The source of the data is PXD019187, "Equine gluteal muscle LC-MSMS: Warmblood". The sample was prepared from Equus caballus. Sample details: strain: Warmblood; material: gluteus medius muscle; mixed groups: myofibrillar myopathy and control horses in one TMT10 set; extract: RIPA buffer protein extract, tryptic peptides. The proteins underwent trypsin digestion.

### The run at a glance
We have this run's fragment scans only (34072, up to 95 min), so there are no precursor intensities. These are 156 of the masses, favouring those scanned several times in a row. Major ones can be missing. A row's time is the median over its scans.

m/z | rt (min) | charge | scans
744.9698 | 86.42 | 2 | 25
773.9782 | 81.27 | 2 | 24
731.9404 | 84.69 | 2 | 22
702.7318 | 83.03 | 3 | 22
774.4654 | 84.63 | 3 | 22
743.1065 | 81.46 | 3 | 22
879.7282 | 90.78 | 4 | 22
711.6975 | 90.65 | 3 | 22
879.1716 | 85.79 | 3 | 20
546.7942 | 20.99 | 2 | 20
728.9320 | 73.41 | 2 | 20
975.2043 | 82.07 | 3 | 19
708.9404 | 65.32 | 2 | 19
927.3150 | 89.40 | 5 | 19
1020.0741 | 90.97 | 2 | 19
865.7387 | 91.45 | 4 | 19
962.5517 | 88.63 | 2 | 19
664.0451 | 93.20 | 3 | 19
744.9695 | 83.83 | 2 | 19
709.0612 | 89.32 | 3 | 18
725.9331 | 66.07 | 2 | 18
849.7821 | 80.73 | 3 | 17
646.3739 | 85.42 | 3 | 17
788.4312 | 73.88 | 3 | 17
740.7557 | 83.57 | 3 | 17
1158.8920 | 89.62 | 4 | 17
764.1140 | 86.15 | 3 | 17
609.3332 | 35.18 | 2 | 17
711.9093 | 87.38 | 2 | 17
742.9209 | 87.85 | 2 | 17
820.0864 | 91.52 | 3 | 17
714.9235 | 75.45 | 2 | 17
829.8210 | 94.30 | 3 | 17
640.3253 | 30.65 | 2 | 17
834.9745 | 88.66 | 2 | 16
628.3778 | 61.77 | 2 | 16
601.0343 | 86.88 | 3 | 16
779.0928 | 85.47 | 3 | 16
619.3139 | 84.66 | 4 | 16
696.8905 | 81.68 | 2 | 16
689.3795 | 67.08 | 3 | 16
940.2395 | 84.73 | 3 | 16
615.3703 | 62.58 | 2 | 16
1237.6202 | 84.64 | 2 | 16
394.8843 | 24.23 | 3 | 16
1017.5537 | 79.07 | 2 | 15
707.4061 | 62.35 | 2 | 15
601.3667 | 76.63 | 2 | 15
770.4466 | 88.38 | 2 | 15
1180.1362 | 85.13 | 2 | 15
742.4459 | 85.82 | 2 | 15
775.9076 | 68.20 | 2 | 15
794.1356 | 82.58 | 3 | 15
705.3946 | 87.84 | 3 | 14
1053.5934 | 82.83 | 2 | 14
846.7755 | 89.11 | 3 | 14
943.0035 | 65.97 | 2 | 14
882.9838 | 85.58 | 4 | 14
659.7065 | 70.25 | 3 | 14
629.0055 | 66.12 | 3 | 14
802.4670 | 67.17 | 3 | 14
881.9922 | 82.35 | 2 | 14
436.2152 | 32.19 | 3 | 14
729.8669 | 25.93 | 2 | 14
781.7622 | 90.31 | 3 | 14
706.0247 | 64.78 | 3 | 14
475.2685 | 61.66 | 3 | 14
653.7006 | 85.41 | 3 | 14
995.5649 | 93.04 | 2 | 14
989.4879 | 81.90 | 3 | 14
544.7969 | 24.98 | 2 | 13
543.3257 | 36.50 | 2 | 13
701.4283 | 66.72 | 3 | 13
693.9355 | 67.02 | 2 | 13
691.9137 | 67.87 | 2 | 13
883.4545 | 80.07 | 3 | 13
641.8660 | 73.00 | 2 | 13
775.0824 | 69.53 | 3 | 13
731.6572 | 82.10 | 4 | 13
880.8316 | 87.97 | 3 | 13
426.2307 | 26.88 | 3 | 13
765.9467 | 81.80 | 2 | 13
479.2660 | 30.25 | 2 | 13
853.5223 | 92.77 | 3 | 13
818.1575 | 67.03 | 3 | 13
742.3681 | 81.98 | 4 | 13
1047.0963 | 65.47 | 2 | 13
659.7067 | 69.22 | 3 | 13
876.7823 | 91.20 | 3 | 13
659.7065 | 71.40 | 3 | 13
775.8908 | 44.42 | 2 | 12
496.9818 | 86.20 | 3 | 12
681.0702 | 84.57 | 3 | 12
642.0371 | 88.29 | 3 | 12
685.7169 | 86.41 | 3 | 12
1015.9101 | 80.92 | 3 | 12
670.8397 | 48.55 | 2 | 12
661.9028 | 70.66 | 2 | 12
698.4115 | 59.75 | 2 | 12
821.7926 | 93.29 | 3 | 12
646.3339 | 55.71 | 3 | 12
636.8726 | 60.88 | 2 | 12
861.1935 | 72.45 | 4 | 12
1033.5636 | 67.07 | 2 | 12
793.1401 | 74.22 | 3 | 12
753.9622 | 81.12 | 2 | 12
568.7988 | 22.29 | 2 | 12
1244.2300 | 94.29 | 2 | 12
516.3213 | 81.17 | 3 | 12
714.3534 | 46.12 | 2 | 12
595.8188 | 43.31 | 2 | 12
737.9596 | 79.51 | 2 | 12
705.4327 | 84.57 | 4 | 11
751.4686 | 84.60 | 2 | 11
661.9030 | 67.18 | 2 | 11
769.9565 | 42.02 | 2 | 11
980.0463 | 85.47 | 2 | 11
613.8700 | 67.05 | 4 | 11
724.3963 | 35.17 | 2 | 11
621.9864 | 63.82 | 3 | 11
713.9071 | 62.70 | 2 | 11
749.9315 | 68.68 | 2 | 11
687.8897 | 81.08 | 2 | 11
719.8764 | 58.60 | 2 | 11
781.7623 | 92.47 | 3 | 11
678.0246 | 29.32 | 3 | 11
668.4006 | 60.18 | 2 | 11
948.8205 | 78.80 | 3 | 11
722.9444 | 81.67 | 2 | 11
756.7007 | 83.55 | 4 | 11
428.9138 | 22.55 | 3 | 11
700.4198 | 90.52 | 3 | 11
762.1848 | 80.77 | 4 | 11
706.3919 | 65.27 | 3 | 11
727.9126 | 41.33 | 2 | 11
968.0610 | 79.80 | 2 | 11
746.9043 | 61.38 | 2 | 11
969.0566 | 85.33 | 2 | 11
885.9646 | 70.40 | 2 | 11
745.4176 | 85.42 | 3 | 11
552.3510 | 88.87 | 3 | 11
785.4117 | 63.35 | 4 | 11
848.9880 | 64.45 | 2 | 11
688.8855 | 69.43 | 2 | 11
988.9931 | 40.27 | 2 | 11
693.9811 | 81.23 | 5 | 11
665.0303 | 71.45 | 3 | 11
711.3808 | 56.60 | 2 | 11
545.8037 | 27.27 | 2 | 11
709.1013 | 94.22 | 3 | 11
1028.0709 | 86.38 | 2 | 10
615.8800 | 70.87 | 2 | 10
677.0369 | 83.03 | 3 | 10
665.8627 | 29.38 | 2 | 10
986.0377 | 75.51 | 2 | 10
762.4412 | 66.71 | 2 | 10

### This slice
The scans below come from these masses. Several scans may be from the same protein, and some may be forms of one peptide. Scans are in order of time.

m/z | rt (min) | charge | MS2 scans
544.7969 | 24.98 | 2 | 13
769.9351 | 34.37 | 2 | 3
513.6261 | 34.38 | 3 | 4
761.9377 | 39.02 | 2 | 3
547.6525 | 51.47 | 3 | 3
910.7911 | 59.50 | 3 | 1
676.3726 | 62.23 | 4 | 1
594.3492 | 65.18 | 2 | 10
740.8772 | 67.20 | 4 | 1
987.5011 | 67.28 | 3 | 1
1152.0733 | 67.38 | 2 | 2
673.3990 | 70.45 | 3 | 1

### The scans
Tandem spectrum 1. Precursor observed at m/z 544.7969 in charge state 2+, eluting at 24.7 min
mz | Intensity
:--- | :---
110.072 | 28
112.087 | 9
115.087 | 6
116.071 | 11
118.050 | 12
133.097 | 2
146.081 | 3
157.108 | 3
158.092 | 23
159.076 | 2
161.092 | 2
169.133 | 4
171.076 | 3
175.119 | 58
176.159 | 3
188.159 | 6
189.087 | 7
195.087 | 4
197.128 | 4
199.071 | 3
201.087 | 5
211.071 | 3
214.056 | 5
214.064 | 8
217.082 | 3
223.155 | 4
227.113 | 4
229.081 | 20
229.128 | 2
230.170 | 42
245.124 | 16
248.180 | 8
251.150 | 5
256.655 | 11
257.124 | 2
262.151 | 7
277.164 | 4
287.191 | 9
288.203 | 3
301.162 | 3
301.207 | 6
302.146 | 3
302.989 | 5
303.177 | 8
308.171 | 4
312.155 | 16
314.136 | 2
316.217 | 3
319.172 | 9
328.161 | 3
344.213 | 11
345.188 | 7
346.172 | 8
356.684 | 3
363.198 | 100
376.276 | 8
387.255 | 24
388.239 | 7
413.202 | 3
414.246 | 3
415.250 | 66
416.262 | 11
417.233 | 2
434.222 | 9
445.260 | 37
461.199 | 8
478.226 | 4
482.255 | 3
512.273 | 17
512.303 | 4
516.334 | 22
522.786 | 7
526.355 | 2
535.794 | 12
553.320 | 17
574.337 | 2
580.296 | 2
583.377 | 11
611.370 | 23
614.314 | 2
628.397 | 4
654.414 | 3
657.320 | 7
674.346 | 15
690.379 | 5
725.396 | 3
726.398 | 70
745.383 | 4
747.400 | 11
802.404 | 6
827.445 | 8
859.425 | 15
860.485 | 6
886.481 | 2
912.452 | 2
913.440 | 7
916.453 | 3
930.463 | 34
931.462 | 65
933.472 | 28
Ions assigned: 112.09: immonium R-NH3 | 157.11: y1-H2O | 158.09: y1-NH3 | 161.09: internal TS-CO | 169.13: internal PV-CO | 171.08: internal TS-H2O | 175.12: y1 | 189.09: internal TS | 197.13: internal PV | 199.07: internal DT-H2O | 217.08: internal DT | 230.17: whole tag | 245.12: y2-NH3 | 262.15: y2 | 287.19: b1 | 312.16: internal PVD | 316.22: a2 | 344.21: b2 | 345.19: y3-H2O | 346.17: y3-NH3 | 363.20: y3 | 387.26: a3 | 413.20: internal PVDT | 415.25: b3 | 461.20: y4-NH3 | 478.23: y4 | 512.30: b4 | 535.79: parent-H2O^2+ | 583.38: a5 | 611.37: b5 | 657.32: y6-NH3 | 674.35: y6 | 726.40: b6 | 745.38: y7 | 802.40: y8 | 827.45: b7
First choice: (tmt)-GGAPVDTSR - firm

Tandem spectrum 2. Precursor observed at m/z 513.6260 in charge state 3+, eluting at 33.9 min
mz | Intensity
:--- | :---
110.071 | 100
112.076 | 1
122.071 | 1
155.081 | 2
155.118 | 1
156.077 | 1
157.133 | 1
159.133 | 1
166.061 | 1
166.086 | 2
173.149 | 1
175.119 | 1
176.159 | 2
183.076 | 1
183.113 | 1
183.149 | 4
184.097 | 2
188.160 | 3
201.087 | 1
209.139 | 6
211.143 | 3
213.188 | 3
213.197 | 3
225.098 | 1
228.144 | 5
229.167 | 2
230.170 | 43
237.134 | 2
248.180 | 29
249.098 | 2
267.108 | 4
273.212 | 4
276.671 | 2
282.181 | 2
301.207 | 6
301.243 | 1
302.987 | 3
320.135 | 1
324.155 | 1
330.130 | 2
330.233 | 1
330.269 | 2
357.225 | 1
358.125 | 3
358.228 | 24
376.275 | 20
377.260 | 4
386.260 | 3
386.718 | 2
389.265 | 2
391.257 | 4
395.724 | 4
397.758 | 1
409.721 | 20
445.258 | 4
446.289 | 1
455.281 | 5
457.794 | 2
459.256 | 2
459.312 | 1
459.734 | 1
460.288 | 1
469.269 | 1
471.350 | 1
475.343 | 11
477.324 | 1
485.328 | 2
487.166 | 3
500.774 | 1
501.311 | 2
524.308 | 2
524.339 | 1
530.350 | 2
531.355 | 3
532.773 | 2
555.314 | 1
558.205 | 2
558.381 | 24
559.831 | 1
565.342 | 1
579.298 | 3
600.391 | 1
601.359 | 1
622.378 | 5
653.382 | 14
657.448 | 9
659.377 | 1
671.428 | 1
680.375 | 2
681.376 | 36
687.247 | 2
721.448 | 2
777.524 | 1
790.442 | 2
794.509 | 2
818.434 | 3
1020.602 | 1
Ions assigned: 110.07: immonium H | 155.08: internal GP | 209.14: internal HV-CO | 230.17: whole tag | 237.13: internal HV | 249.10: internal EH-H2O | 267.11: internal EH | 273.21: a1 | 301.21: b1 | 324.16: internal PPE | 330.23: a2 | 358.23: b2 | 376.28: y1 | 409.72: b6^2+ | 455.28: b3 | 459.26: b7^2+ | 475.34: y2 | 532.77: b8^2+ | 558.38: y3-CH4SO | 622.38: y3 | 653.38: a5 | 657.45: y4-CH4SO | 681.38: b5 | 721.45: y4 | 790.44: a6 | 794.51: y5-CH4SO | 818.43: b6 | 1020.60: y7-CH4SO
First choice: (tmt)-AGPPEHVM(ox)VK(tmt) - firm

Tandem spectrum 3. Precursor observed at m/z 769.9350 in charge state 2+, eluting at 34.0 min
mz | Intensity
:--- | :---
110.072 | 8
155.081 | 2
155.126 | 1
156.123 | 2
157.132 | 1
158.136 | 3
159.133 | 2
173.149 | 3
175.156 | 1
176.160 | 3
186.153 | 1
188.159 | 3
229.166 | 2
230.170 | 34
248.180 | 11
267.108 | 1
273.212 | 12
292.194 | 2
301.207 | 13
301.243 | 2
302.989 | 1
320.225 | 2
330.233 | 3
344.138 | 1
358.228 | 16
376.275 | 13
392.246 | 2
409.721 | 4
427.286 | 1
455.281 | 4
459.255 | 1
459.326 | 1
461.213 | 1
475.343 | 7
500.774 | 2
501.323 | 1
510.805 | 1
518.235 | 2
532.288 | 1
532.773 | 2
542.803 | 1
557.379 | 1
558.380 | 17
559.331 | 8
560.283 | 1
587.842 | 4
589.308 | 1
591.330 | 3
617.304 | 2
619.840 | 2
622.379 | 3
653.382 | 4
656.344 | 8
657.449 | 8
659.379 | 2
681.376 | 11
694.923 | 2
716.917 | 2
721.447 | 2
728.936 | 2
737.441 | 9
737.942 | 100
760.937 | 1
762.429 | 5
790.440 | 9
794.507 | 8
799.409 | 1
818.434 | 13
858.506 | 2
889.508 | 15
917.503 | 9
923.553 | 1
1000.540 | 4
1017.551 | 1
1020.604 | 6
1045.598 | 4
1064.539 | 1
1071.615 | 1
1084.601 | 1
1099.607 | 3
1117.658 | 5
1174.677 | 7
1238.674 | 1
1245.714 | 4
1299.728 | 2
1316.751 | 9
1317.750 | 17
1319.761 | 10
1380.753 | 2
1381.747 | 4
Same neutral mass as scan 2, in a different charge state and at about the same time. Recurring here: that scan's b6, b6^2+, b7^2+, b8^2+, y1, y2, y3 and y4.
Ions assigned: 110.07: immonium H | 230.17: whole tag | 273.21: a1 | 301.21: b1 | 330.23: a2 | 358.23: b2 | 376.28: y1 | 409.72: b6^2+ | 427.29: a3 | 455.28: b3 | 459.26: b7^2+ | 461.21: internal PPEH | 475.34: y2 | 510.81: y7-CH4SO^2+ | 532.77: b8^2+ | 542.80: y7^2+ | 558.38: y3-CH4SO | 559.33: y8-CH4SO^2+ | 560.28: internal PPEHV | 587.84: y9-CH4SO^2+ | 591.33: y8^2+ | 619.84: y9^2+ | 622.38: y3 | 653.38: a5 | 657.45: y4-CH4SO | 681.38: b5 | 721.45: y4 | 737.94: parent-CH4SO^2+ | 760.94: parent-H2O^2+ | 790.44: a6 | 794.51: y5-CH4SO | 818.43: b6 | 858.51: y5 | 889.51: a7 | 917.50: b7 | 923.55: y6-CH4SO | 1000.54: b8-CH4SO | 1020.60: y7-CH4SO | 1064.54: b8 | 1084.60: y7 | 1099.61: b9-CH4SO | 1117.66: y8-CH4SO | 1174.68: y9-CH4SO | 1238.67: y9
First choice: (tmt)-AGPPEHVM(ox)VK(tmt) - firm

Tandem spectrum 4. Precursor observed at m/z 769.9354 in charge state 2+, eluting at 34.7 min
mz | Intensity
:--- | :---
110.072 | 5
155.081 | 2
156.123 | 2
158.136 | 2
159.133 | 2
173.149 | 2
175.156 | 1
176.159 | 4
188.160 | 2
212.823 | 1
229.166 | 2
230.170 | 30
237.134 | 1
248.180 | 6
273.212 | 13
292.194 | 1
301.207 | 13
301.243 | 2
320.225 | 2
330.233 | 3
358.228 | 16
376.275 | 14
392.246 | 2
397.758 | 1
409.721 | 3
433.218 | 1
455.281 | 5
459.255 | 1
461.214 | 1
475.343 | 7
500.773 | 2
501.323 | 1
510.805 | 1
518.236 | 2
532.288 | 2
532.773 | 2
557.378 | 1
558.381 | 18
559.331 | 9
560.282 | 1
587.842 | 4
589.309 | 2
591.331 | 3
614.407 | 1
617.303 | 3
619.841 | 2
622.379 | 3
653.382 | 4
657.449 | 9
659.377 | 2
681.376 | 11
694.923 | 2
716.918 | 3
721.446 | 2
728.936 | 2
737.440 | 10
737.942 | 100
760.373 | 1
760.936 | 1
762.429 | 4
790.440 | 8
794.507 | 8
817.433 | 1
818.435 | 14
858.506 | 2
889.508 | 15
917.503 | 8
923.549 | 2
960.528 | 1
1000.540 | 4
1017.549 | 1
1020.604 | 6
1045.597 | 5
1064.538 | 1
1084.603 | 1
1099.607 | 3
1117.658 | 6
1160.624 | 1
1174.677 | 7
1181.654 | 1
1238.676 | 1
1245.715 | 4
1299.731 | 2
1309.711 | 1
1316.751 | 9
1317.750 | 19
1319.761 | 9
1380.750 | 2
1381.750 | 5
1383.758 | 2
Same neutral mass as scan 2, at another charge. Shared peaks include scan 2's b6, b6^2+, b7^2+, b8^2+, y1, y2, y3 and y4.
Ions assigned: 110.07: immonium H | 230.17: whole tag | 273.21: a1 | 301.21: b1 | 330.23: a2 | 358.23: b2 | 376.28: y1 | 409.72: b6^2+ | 455.28: b3 | 459.26: b7^2+ | 461.21: internal PPEH | 475.34: y2 | 532.77: b8^2+ | 558.38: y3-CH4SO | 559.33: y8-CH4SO^2+ | 560.28: internal PPEHV | 587.84: y9-CH4SO^2+ | 591.33: y8^2+ | 619.84: y9^2+ | 622.38: y3 | 653.38: a5 | 657.45: y4-CH4SO | 681.38: b5 | 721.45: y4 | 737.94: parent-CH4SO^2+ | 760.94: parent-H2O^2+ | 790.44: a6 | 794.51: y5-CH4SO | 818.44: b6 | 858.51: y5 | 889.51: a7 | 917.50: b7 | 923.55: y6-CH4SO | 1000.54: b8-CH4SO | 1020.60: y7-CH4SO | 1064.54: b8 | 1084.60: y7 | 1099.61: b9-CH4SO | 1117.66: y8-CH4SO | 1174.68: y9-CH4SO | 1181.65: y8 | 1238.68: y9
First choice: (tmt)-AGPPEHVM(ox)VK(tmt) - firm

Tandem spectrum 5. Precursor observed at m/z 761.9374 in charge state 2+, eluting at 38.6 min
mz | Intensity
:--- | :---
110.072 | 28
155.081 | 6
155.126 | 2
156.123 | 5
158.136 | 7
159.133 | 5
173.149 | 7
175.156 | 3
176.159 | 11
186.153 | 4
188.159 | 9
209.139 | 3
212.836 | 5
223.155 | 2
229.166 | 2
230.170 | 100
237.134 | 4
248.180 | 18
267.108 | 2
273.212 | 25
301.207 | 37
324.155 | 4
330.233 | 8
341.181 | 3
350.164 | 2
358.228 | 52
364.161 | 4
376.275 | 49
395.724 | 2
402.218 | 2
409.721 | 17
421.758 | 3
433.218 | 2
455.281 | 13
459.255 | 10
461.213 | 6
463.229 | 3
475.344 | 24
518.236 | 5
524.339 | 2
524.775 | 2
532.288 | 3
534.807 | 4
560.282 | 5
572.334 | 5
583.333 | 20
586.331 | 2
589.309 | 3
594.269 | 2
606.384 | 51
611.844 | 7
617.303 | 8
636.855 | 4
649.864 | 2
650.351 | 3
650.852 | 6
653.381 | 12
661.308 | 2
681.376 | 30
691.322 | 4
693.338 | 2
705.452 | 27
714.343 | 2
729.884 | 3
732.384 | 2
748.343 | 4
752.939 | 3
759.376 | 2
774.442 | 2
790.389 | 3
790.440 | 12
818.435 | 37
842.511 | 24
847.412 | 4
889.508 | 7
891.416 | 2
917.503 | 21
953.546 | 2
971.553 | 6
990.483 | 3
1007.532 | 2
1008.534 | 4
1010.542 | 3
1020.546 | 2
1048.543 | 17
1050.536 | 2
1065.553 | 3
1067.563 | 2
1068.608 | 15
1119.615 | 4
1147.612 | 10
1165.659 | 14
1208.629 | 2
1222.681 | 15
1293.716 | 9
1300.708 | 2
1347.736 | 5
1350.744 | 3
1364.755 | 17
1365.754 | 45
Against scan 3, the neutral mass is about 16.00 Da lighter. The peaks in common include that scan's b3, b5, b6, b6^2+, b7, b7^2+, y1 and y2. Shifted by that mass, divided by the ion's charge: scan 3's b8 to 1048.54, b8^2+ to 524.78, y3 to 606.38, y4 to 705.45, y5 to 842.51.
Ions assigned: 110.07: immonium H | 155.08: internal GP | 209.14: internal HV-CO | 230.17: whole tag | 237.13: internal HV | 267.11: internal EH | 273.21: a1 | 301.21: b1 | 324.16: internal PPE | 330.23: a2 | 358.23: b2 | 364.16: internal PEH | 376.28: y1 | 409.72: b6^2+ | 421.76: y5^2+ | 455.28: b3 | 459.26: b7^2+ | 461.21: internal PPEH | 463.23: internal PEHV | 475.34: y2 | 524.78: b8^2+ | 534.81: y7^2+ | 560.28: internal PPEHV | 583.33: y8^2+ | 594.27: internal PEHVM | 606.38: y3 | 611.84: y9^2+ | 653.38: a5 | 681.38: b5 | 691.32: internal PPEHVM | 693.34: internal PEHVMV | 705.45: y4 | 752.94: parent-H2O^2+ | 790.44: a6 | 818.44: b6 | 842.51: y5 | 889.51: a7 | 917.50: b7 | 953.55: y6-H2O | 971.55: y6 | 1020.55: a8 | 1048.54: b8 | 1068.61: y7 | 1119.62: a9 | 1147.61: b9 | 1165.66: y8 | 1222.68: y9
First choice: (tmt)-AGPPEHVMVK(tmt) - firm

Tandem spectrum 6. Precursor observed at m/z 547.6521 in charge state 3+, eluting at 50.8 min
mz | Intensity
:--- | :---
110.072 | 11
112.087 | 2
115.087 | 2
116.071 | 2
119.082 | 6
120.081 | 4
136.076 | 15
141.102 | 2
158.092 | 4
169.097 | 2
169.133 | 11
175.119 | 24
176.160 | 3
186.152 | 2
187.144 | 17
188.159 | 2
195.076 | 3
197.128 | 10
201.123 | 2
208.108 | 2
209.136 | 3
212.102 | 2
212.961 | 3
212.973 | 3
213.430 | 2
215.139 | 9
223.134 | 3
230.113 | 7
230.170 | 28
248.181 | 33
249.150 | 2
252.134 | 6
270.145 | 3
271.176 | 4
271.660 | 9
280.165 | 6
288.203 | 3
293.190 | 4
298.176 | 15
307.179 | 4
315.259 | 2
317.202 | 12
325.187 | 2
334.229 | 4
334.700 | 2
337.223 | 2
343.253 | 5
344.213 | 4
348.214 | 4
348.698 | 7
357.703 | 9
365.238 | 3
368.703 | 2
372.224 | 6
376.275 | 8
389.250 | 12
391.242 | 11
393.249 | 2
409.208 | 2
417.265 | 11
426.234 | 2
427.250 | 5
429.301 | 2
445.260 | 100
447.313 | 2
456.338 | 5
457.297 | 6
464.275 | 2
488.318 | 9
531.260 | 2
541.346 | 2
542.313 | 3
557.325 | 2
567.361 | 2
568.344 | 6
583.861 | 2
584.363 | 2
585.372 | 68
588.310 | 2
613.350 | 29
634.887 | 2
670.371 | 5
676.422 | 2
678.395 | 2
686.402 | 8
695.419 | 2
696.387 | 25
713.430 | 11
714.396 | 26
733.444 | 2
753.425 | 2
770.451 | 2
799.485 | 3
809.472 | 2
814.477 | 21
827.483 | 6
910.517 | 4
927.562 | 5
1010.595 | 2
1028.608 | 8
Ions assigned: 112.09: immonium R-NH3 | 141.10: internal PA-CO | 158.09: y1-NH3 | 169.10: internal PA | 169.13: internal PV-CO | 175.12: y1 | 187.14: internal TL-CO | 197.13: internal PV | 201.12: internal VT | 212.10: internal TQ-H2O | 215.14: internal TL | 230.11: internal TQ | 230.17: whole tag | 252.13: internal PAT-H2O | 270.15: internal PAT | 271.18: y2-NH3 | 280.17: internal PVT-H2O | 288.20: y2 | 293.19: y5^2+ | 298.18: internal PVT | 317.20: b1 | 325.19: internal QPV | 348.21: y6-H2O^2+ | 372.22: y3-NH3 | 389.25: y3 | 417.27: a2 | 426.23: internal TQPV | 427.25: b2-H2O | 445.26: b2 | 488.32: y4 | 542.31: b3 | 567.36: y5-H2O | 568.34: y5-NH3 | 585.37: y5 | 613.35: b4 | 686.40: a5 | 695.42: y6-H2O | 696.39: b5-H2O | 713.43: y6 | 714.40: b5 | 799.49: a6 | 809.47: b6-H2O | 814.48: y7 | 827.48: b6 | 910.52: b7-H2O | 927.56: y8 | 1010.60: y9-H2O | 1028.61: y9
First choice: (tmt)-SQPATLTQPVTIR - firm

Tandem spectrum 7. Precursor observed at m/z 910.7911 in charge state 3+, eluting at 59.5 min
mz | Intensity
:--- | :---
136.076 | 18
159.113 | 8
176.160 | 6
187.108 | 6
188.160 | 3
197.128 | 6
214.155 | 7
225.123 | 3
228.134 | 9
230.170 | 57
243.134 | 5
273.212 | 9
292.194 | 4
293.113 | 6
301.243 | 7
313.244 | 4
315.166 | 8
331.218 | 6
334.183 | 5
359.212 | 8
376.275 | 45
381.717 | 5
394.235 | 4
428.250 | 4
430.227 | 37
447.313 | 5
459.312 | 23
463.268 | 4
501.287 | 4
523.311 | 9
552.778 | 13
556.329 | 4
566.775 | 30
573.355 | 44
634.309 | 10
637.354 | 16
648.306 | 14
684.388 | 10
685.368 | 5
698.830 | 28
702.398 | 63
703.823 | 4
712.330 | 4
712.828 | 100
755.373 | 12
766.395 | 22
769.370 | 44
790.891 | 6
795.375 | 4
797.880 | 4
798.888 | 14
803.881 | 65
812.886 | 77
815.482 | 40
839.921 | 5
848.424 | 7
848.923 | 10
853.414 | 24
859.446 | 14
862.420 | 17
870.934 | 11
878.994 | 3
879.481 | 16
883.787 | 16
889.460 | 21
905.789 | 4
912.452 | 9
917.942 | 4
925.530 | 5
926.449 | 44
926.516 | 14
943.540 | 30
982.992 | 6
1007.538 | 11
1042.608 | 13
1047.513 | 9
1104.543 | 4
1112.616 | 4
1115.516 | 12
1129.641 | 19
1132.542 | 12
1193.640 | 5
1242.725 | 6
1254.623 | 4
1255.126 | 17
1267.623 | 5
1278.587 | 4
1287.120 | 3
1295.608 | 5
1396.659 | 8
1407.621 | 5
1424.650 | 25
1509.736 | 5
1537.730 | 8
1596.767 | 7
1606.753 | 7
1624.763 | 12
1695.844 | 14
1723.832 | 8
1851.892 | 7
Ions assigned: 136.08: immonium Y | 159.11: internal SV-CO | 187.11: internal SV | 225.12: internal EL-H2O | 228.13: internal VQ | 230.17: whole tag | 243.13: internal EL | 293.11: internal EY | 315.17: internal SVQ | 331.22: a1 | 359.21: b1 | 376.28: y1 | 428.25: internal LSVQ | 430.23: b6^2+ | 459.31: y2-CH4SO | 501.29: b3 | 523.31: y2 | 566.78: b9^2+ | 573.36: y3-CH4SO | 637.35: y3 | 648.31: b10^2+ | 702.40: y4-CH4SO | 703.82: b11-H2O^2+ | 712.83: b11^2+ | 766.40: y4 | 769.37: b12^2+ | 803.88: b13-H2O^2+ | 812.89: b13^2+ | 815.48: y5-CH4SO | 853.41: b14-H2O^2+ | 859.45: b6 | 862.42: b14^2+ | 879.48: y5 | 889.46: parent-CH4SO^3+ | 917.94: b15-NH3^2+ | 926.45: b15^2+ | 943.54: y6-CH4SO | 982.99: b16^2+ | 1007.54: y6 | 1042.61: y7-CH4SO | 1047.51: b17^2+ | 1104.54: b18^2+ | 1115.52: b9-NH3 | 1129.64: y8-CH4SO | 1132.54: b9 | 1193.64: y8 | 1242.73: y9-CH4SO | 1278.59: b10-NH3 | 1295.61: b10 | 1396.66: a11 | 1407.62: b11-NH3 | 1424.65: b11 | 1509.74: a12 | 1537.73: b12 | 1596.77: a13 | 1606.75: b13-H2O | 1624.76: b13 | 1695.84: a14 | 1723.83: b14 | 1851.89: b15
First choice: (tmt)-EAARSDSGEYELSVQIENM(ox)K(tmt) - firm

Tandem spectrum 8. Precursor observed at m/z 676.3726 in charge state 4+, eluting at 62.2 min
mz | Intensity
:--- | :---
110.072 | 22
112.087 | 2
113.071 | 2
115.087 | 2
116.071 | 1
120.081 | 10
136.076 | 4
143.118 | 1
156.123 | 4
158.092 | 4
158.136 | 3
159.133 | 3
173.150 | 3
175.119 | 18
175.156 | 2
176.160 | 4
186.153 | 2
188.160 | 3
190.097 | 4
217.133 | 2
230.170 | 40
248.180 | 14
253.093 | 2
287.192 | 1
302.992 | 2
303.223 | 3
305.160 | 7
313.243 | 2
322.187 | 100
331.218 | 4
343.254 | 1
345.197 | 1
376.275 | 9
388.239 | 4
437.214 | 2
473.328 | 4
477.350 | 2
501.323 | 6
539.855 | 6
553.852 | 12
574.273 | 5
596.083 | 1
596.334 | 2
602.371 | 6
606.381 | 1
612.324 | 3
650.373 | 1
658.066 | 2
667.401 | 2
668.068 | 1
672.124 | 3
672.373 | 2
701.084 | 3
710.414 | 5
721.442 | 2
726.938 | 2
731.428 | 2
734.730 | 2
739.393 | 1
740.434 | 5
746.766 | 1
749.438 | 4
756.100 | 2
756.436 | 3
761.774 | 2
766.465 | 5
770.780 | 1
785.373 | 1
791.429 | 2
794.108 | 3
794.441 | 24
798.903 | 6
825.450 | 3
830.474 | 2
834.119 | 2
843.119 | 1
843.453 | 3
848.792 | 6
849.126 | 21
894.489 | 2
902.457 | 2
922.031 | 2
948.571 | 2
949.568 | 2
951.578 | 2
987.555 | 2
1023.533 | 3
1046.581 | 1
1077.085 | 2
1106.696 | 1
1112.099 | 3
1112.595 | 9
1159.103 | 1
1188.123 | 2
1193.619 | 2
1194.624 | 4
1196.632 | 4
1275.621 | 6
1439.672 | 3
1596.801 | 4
Ions assigned: 110.07: immonium H | 112.09: immonium R-NH3 | 120.08: immonium F | 136.08: immonium Y | 158.09: y1-NH3 | 175.12: y1 | 230.17: whole tag | 253.09: internal HD | 303.22: a1 | 305.16: y2-NH3 | 322.19: y2 | 331.22: b1 | 388.24: b2 | 437.21: y3 | 473.33: a3 | 501.32: b3 | 553.85: b6^2+ | 574.27: y4 | 602.37: b4 | 606.38: internal TFK(tmt) | 612.32: y7^2+ | 650.37: internal EYK(tmt) | 667.40: b11^3+ | 672.12: parent-NH3^4+ | 672.37: parent-NH3^4+ 13C | 710.41: b12^3+ | 721.44: a5 | 731.43: b5-H2O | 734.73: y13^3+ | 739.39: internal K(tmt)EHD | 740.43: b9^2+ | 749.44: b5 | 756.10: b13^3+ | 756.44: b13^3+ 13C | 791.43: y15^3+ | 794.44: b14^3+ | 798.90: y10^2+ | 894.49: internal PFEYK(tmt) | 1023.53: internal PFEYK(tmt)E | 1106.70: b6 | 1596.80: y10
First choice: (tmt)-TGITFK(tmt)PFEYK(tmt)EHDFR - firm

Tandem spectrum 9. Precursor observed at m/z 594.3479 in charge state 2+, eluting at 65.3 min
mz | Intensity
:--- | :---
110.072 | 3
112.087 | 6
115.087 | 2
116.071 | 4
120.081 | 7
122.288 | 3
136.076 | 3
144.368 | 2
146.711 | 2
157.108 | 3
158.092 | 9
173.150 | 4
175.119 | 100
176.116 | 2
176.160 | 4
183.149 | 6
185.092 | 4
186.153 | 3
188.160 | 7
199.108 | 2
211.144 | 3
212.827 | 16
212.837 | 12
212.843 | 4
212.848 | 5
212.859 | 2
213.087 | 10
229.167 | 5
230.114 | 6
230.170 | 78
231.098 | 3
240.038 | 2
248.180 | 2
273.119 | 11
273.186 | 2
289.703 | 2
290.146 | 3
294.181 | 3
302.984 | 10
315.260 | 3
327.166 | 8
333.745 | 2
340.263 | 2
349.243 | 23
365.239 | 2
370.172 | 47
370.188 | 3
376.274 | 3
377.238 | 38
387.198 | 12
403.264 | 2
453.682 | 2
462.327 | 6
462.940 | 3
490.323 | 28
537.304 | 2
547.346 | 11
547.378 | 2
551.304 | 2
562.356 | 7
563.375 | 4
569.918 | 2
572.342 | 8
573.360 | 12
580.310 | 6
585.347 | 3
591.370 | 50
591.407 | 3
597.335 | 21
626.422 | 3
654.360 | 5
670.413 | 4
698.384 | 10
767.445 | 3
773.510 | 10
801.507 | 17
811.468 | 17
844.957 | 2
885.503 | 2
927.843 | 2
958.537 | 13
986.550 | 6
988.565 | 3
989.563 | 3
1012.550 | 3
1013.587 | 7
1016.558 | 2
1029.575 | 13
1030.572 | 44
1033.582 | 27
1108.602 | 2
Ions assigned: 112.09: immonium R-NH3 | 120.08: immonium F | 157.11: y1-H2O | 158.09: y1-NH3 | 175.12: y1 | 183.15: internal PL-CO | 185.09: internal PD-CO | 199.11: internal TP | 211.14: internal PL | 213.09: internal PD | 230.17: whole tag | 273.12: y2-NH3 | 290.15: y2 | 349.24: a1 | 370.17: y3-NH3 | 377.24: b1 | 387.20: y3 | 462.33: a2 | 490.32: b2 | 563.38: a3 | 573.36: b3-H2O | 580.31: y5-NH3 | 585.35: parent-H2O^2+ | 591.37: b3 | 597.34: y5 | 670.41: b4-H2O | 698.38: y6 | 773.51: a5 | 801.51: b5 | 811.47: y7 | 1013.59: b7
First choice: (tmt)-FLTPLPDR - firm

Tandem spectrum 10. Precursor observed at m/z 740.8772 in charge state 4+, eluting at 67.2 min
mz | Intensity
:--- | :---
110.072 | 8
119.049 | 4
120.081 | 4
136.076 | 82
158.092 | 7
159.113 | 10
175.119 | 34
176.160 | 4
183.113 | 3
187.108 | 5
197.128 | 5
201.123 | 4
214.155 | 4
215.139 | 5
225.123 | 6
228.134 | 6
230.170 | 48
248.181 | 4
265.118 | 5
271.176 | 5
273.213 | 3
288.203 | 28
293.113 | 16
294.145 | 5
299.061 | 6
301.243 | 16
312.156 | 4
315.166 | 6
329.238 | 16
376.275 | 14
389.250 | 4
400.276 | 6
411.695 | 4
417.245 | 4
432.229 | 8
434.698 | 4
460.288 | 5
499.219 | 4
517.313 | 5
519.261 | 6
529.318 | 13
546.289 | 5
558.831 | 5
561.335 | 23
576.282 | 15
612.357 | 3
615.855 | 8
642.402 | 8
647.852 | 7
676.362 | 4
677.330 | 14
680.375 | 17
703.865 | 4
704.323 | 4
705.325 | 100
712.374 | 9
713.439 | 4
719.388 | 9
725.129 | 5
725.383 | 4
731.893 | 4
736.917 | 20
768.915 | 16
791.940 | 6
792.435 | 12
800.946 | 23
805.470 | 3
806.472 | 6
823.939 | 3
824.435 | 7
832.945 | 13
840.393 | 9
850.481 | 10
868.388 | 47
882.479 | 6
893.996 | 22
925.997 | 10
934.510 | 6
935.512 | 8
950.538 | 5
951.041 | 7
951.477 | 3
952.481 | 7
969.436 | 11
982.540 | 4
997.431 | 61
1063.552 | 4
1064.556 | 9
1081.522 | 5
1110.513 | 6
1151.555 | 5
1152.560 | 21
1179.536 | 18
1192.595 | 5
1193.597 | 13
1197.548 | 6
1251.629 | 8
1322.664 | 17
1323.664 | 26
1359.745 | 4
Ions assigned: 136.08: immonium Y | 158.09: y1-NH3 | 159.11: internal SV-CO | 175.12: y1 | 183.11: internal LS-H2O | 187.11: internal SV | 197.13: internal TI-H2O | 201.12: internal LS | 215.14: internal TI | 228.13: internal VQ | 230.17: whole tag | 265.12: internal EY-CO | 271.18: y2-NH3 | 288.20: y2 | 293.11: internal EY | 315.17: internal SVQ | 389.25: y3 | 432.23: b2 | 460.29: y4 | 517.31: y7^2+ | 519.26: b3 | 561.34: y5 | 576.28: b4 | 615.86: y9-CH4SO^2+ | 647.85: y9^2+ | 676.36: y6 | 677.33: a5 | 680.38: y10-CH4SO^2+ | 703.87: y10-NH3^2+ | 705.33: b5 | 712.37: y10^2+ | 736.92: y11-CH4SO^2+ | 768.92: y11^2+ | 800.95: y12-CH4SO^2+ | 823.94: y12-H2O^2+ | 824.44: y12-NH3^2+ | 832.95: y12^2+ | 840.39: a6 | 850.48: y13-CH4SO^2+ | 868.39: b6 | 882.48: y13^2+ | 894.00: y14-CH4SO^2+ | 926.00: y14^2+ | 950.54: y15-CH4SO^2+ | 951.04: y15-CH4SO^2+ 13C | 969.44: a7 | 982.54: y15^2+ | 997.43: b7 | 1110.51: b8 | 1179.54: b9-H2O | 1197.55: b9 | 1359.75: y10-CH4SO
First choice: (tmt)-SDSGEYELSVQIENM(ox)K(tmt)DTATIR - firm

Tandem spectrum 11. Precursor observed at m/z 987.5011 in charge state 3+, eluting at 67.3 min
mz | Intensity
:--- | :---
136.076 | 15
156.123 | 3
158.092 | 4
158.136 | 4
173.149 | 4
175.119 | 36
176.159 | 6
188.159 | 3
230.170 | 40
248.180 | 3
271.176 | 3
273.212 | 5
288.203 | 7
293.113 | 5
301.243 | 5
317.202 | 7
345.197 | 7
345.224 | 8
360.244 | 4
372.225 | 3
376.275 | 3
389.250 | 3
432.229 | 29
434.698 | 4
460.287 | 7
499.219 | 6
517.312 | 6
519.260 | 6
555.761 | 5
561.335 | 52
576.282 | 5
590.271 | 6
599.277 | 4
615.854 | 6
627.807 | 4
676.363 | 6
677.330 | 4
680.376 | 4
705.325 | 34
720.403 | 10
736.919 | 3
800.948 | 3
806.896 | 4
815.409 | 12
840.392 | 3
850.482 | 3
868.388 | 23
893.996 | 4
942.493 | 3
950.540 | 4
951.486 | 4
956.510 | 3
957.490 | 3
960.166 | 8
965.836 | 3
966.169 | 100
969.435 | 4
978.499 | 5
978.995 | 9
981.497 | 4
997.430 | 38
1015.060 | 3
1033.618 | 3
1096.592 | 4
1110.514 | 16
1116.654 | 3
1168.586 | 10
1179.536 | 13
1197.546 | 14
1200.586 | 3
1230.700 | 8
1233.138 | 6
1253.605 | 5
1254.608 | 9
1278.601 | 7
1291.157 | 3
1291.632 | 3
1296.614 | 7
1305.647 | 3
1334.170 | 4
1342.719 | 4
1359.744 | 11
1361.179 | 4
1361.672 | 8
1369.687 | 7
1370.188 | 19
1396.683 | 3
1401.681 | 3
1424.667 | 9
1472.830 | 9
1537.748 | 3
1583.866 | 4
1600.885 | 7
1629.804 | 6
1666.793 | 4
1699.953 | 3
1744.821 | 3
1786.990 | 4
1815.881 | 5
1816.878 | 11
Same neutral mass as scan 10, in a different charge state and at about the same time. Shared peaks include that scan's b9, y1, y2, y3, y4, y5, y6 and y7^2+.
Ions assigned: 136.08: immonium Y | 158.09: y1-NH3 | 175.12: y1 | 230.17: whole tag | 271.18: y2-NH3 | 288.20: y2 | 293.11: internal EY | 317.20: b1 | 372.23: y3-NH3 | 389.25: y3 | 432.23: b2 | 460.29: y4 | 517.31: y7^2+ | 519.26: b3 | 561.34: y5 | 576.28: b4 | 676.36: y6 | 677.33: a5 | 705.33: b5 | 840.39: a6 | 868.39: b6 | 966.17: parent-CH4SO^3+ | 969.44: a7 | 981.50: parent-H2O^3+ | 997.43: b7 | 1033.62: y7 | 1110.51: b8 | 1116.65: y8-CH4SO | 1179.54: b9-H2O | 1197.55: b9 | 1200.59: b17^2+ | 1230.70: y9-CH4SO | 1278.60: b10-H2O | 1296.61: b10 | 1359.74: y10-CH4SO | 1396.68: a11 | 1424.67: b11 | 1472.83: y11-CH4SO | 1537.75: b12 | 1600.89: y12-CH4SO | 1666.79: b13 | 1699.95: y13-CH4SO | 1786.99: y14-CH4SO
First choice: (tmt)-SDSGEYELSVQIENM(ox)K(tmt)DTATIR - firm

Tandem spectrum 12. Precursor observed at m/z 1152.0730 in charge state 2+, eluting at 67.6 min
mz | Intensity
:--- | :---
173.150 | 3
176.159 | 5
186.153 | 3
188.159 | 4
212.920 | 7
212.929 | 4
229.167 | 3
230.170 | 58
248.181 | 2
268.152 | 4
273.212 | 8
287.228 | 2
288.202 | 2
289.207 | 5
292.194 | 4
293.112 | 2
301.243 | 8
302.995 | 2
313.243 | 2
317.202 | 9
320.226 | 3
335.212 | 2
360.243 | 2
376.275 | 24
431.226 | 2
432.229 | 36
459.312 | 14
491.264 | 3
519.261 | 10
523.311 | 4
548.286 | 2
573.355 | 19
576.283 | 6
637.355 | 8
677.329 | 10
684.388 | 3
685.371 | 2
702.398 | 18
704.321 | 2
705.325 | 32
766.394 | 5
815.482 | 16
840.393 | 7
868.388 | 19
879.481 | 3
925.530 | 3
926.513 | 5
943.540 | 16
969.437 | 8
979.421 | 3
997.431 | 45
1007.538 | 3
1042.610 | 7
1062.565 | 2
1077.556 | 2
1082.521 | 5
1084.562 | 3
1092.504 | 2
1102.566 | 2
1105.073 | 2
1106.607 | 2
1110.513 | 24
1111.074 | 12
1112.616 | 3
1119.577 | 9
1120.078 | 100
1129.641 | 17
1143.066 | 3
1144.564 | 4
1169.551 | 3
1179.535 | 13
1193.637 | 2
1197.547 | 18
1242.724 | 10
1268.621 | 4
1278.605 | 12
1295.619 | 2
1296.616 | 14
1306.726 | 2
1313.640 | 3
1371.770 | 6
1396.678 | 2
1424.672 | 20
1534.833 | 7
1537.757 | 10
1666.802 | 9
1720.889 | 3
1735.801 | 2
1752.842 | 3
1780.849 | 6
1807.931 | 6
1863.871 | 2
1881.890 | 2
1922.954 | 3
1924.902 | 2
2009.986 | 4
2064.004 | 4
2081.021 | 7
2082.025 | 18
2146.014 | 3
Against scan 7, the neutral mass is about 427.22 Da lighter. Shared peaks include that scan's y1, y2, y3, y4, y5, y6 and y8. Moved by the same mass: scan 7's b6 to 432.23 (b2 here), b9 to 705.33 (b5 here), b10 to 868.39 (b6 here), b11 to 997.43 (b7 here), b12 to 1110.51 (b8 here).
Ions assigned: 230.17: whole tag | 289.21: a1 | 293.11: internal EY | 317.20: b1 | 376.28: y1 | 432.23: b2 | 459.31: y2-CH4SO | 491.26: a3 | 519.26: b3 | 523.31: y2 | 548.29: a4 | 573.36: y3-CH4SO | 576.28: b4 | 637.36: y3 | 677.33: a5 | 702.40: y4-CH4SO | 705.33: b5 | 766.39: y4 | 815.48: y5-CH4SO | 840.39: a6 | 868.39: b6 | 879.48: y5 | 943.54: y6-CH4SO | 969.44: a7 | 979.42: b7-H2O | 997.43: b7 | 1007.54: y6 | 1042.61: y7-CH4SO | 1082.52: a8 | 1092.50: b8-H2O | 1106.61: y7 | 1110.51: b8 | 1120.08: parent-CH4SO^2+ | 1129.64: y8-CH4SO | 1143.07: parent-H2O^2+ | 1169.55: a9 | 1179.54: b9-H2O | 1193.64: y8 | 1197.55: b9 | 1242.72: y9-CH4SO | 1268.62: a10 | 1278.61: b10-H2O | 1296.62: b10 | 1306.73: y9 | 1371.77: y10-CH4SO | 1396.68: a11 | 1424.67: b11 | 1534.83: y11-CH4SO | 1537.76: b12 | 1666.80: b13 | 1720.89: y13-CH4SO | 1752.84: a14 | 1780.85: b14 | 1807.93: y14-CH4SO | 1863.87: b15-CH4SO | 1922.95: y15-CH4SO
First choice: (tmt)-SDSGEYELSVQIENM(ox)K(tmt) - firm

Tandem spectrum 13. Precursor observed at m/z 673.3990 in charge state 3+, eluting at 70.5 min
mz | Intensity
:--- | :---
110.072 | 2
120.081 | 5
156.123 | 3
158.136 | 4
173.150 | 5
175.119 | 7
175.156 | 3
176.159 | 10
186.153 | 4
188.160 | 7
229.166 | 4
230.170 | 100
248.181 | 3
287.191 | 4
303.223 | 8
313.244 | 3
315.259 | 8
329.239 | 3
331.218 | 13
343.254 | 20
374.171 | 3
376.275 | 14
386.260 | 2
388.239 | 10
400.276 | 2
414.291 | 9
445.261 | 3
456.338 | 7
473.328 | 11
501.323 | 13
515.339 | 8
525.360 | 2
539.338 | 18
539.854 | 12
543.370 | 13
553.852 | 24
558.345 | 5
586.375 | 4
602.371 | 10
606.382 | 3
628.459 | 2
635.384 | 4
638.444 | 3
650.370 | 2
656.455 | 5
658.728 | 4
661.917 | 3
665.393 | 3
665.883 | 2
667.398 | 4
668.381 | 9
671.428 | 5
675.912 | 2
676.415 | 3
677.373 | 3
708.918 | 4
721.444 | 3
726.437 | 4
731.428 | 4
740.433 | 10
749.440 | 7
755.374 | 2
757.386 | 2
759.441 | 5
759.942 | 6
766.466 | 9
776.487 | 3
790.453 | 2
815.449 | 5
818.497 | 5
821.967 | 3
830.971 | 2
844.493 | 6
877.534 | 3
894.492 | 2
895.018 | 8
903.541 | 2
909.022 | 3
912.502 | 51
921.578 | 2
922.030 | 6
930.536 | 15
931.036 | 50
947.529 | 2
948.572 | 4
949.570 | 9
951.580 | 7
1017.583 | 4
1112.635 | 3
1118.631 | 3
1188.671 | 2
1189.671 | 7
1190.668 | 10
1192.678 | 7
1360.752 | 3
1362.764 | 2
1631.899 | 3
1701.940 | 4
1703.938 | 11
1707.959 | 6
Against scan 8, the neutral mass is about 684.29 Da lighter. The peaks in common include scan 8's b1, b2, b3, b4, b5, b6^2+ and b9^2+. Moved by the same mass: that scan's y10 to 912.50 (y5 here).
Ions assigned: 120.08: immonium F | 230.17: whole tag | 303.22: a1 | 331.22: b1 | 374.17: internal PFE | 376.28: y1 | 388.24: b2 | 473.33: a3 | 501.32: b3 | 539.34: y2 | 553.85: b6^2+ | 602.37: b4 | 606.38: internal TFK(tmt) | 635.38: y6^2+ | 650.37: y3-H2O | 667.40: parent-H2O^3+ | 668.38: y3 | 675.91: b8^2+ | 676.42: b8^2+ 13C | 708.92: y7^2+ | 721.44: a5 | 731.43: b5-H2O | 740.43: b9^2+ | 749.44: b5 | 759.44: y8^2+ | 759.94: y8^2+ 13C | 815.45: y4 | 821.97: b10^2+ | 844.49: y10^2+ | 894.49: y5-H2O | 912.50: y5
First choice: (tmt)-TGITFK(tmt)PFEYK(tmt) - firm
Likely co-fragmented peptide: (tmt)-TNLIFLAGNR, charge 2, m/z 674.40; its peaks: 175.12: y1 | 445.26: b2 | 558.35: b3 | 671.43: b4 | 677.37: y6 | 790.45: y7 | 818.50: b5 | 903.54: y8 | 1017.58: y9

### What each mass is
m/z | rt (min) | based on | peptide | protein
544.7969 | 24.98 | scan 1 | (tmt)-GGAPVDTSR | MYBPC2
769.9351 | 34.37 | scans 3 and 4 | (tmt)-AGPPEHVM(ox)VK(tmt) | MYBPC2
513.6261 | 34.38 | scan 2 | (tmt)-AGPPEHVM(ox)VK(tmt) | MYBPC2
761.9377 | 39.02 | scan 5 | (tmt)-AGPPEHVMVK(tmt) | MYBPC2
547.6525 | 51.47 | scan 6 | (tmt)-SQPATLTQPVTIR | MYBPC2
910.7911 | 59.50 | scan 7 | (tmt)-EAARSDSGEYELSVQIENM(ox)K(tmt) | MYBPC2
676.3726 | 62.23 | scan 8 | (tmt)-TGITFK(tmt)PFEYK(tmt)EHDFR | MYBPC2
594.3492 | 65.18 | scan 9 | (tmt)-FLTPLPDR | MYBPC2
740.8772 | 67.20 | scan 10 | (tmt)-SDSGEYELSVQIENM(ox)K(tmt)DTATIR | MYBPC2
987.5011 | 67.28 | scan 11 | (tmt)-SDSGEYELSVQIENM(ox)K(tmt)DTATIR | MYBPC2
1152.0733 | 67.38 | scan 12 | (tmt)-SDSGEYELSVQIENM(ox)K(tmt) | MYBPC2
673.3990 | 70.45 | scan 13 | (tmt)-TGITFK(tmt)PFEYK(tmt) | MYBPC2

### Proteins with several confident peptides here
- Scans 1, 2, 3, 4, 5, 6, 7, 8, 9, 10, 11, 12 and 13: 9 peptides of Myosin-binding protein C, fast-type (MYBPC2, A0A9L0SFH1). These scans cover residues 862-874, 919-927, 943-968, 975-984, 1072-1087 and 1092-1099 of its 1183 residues.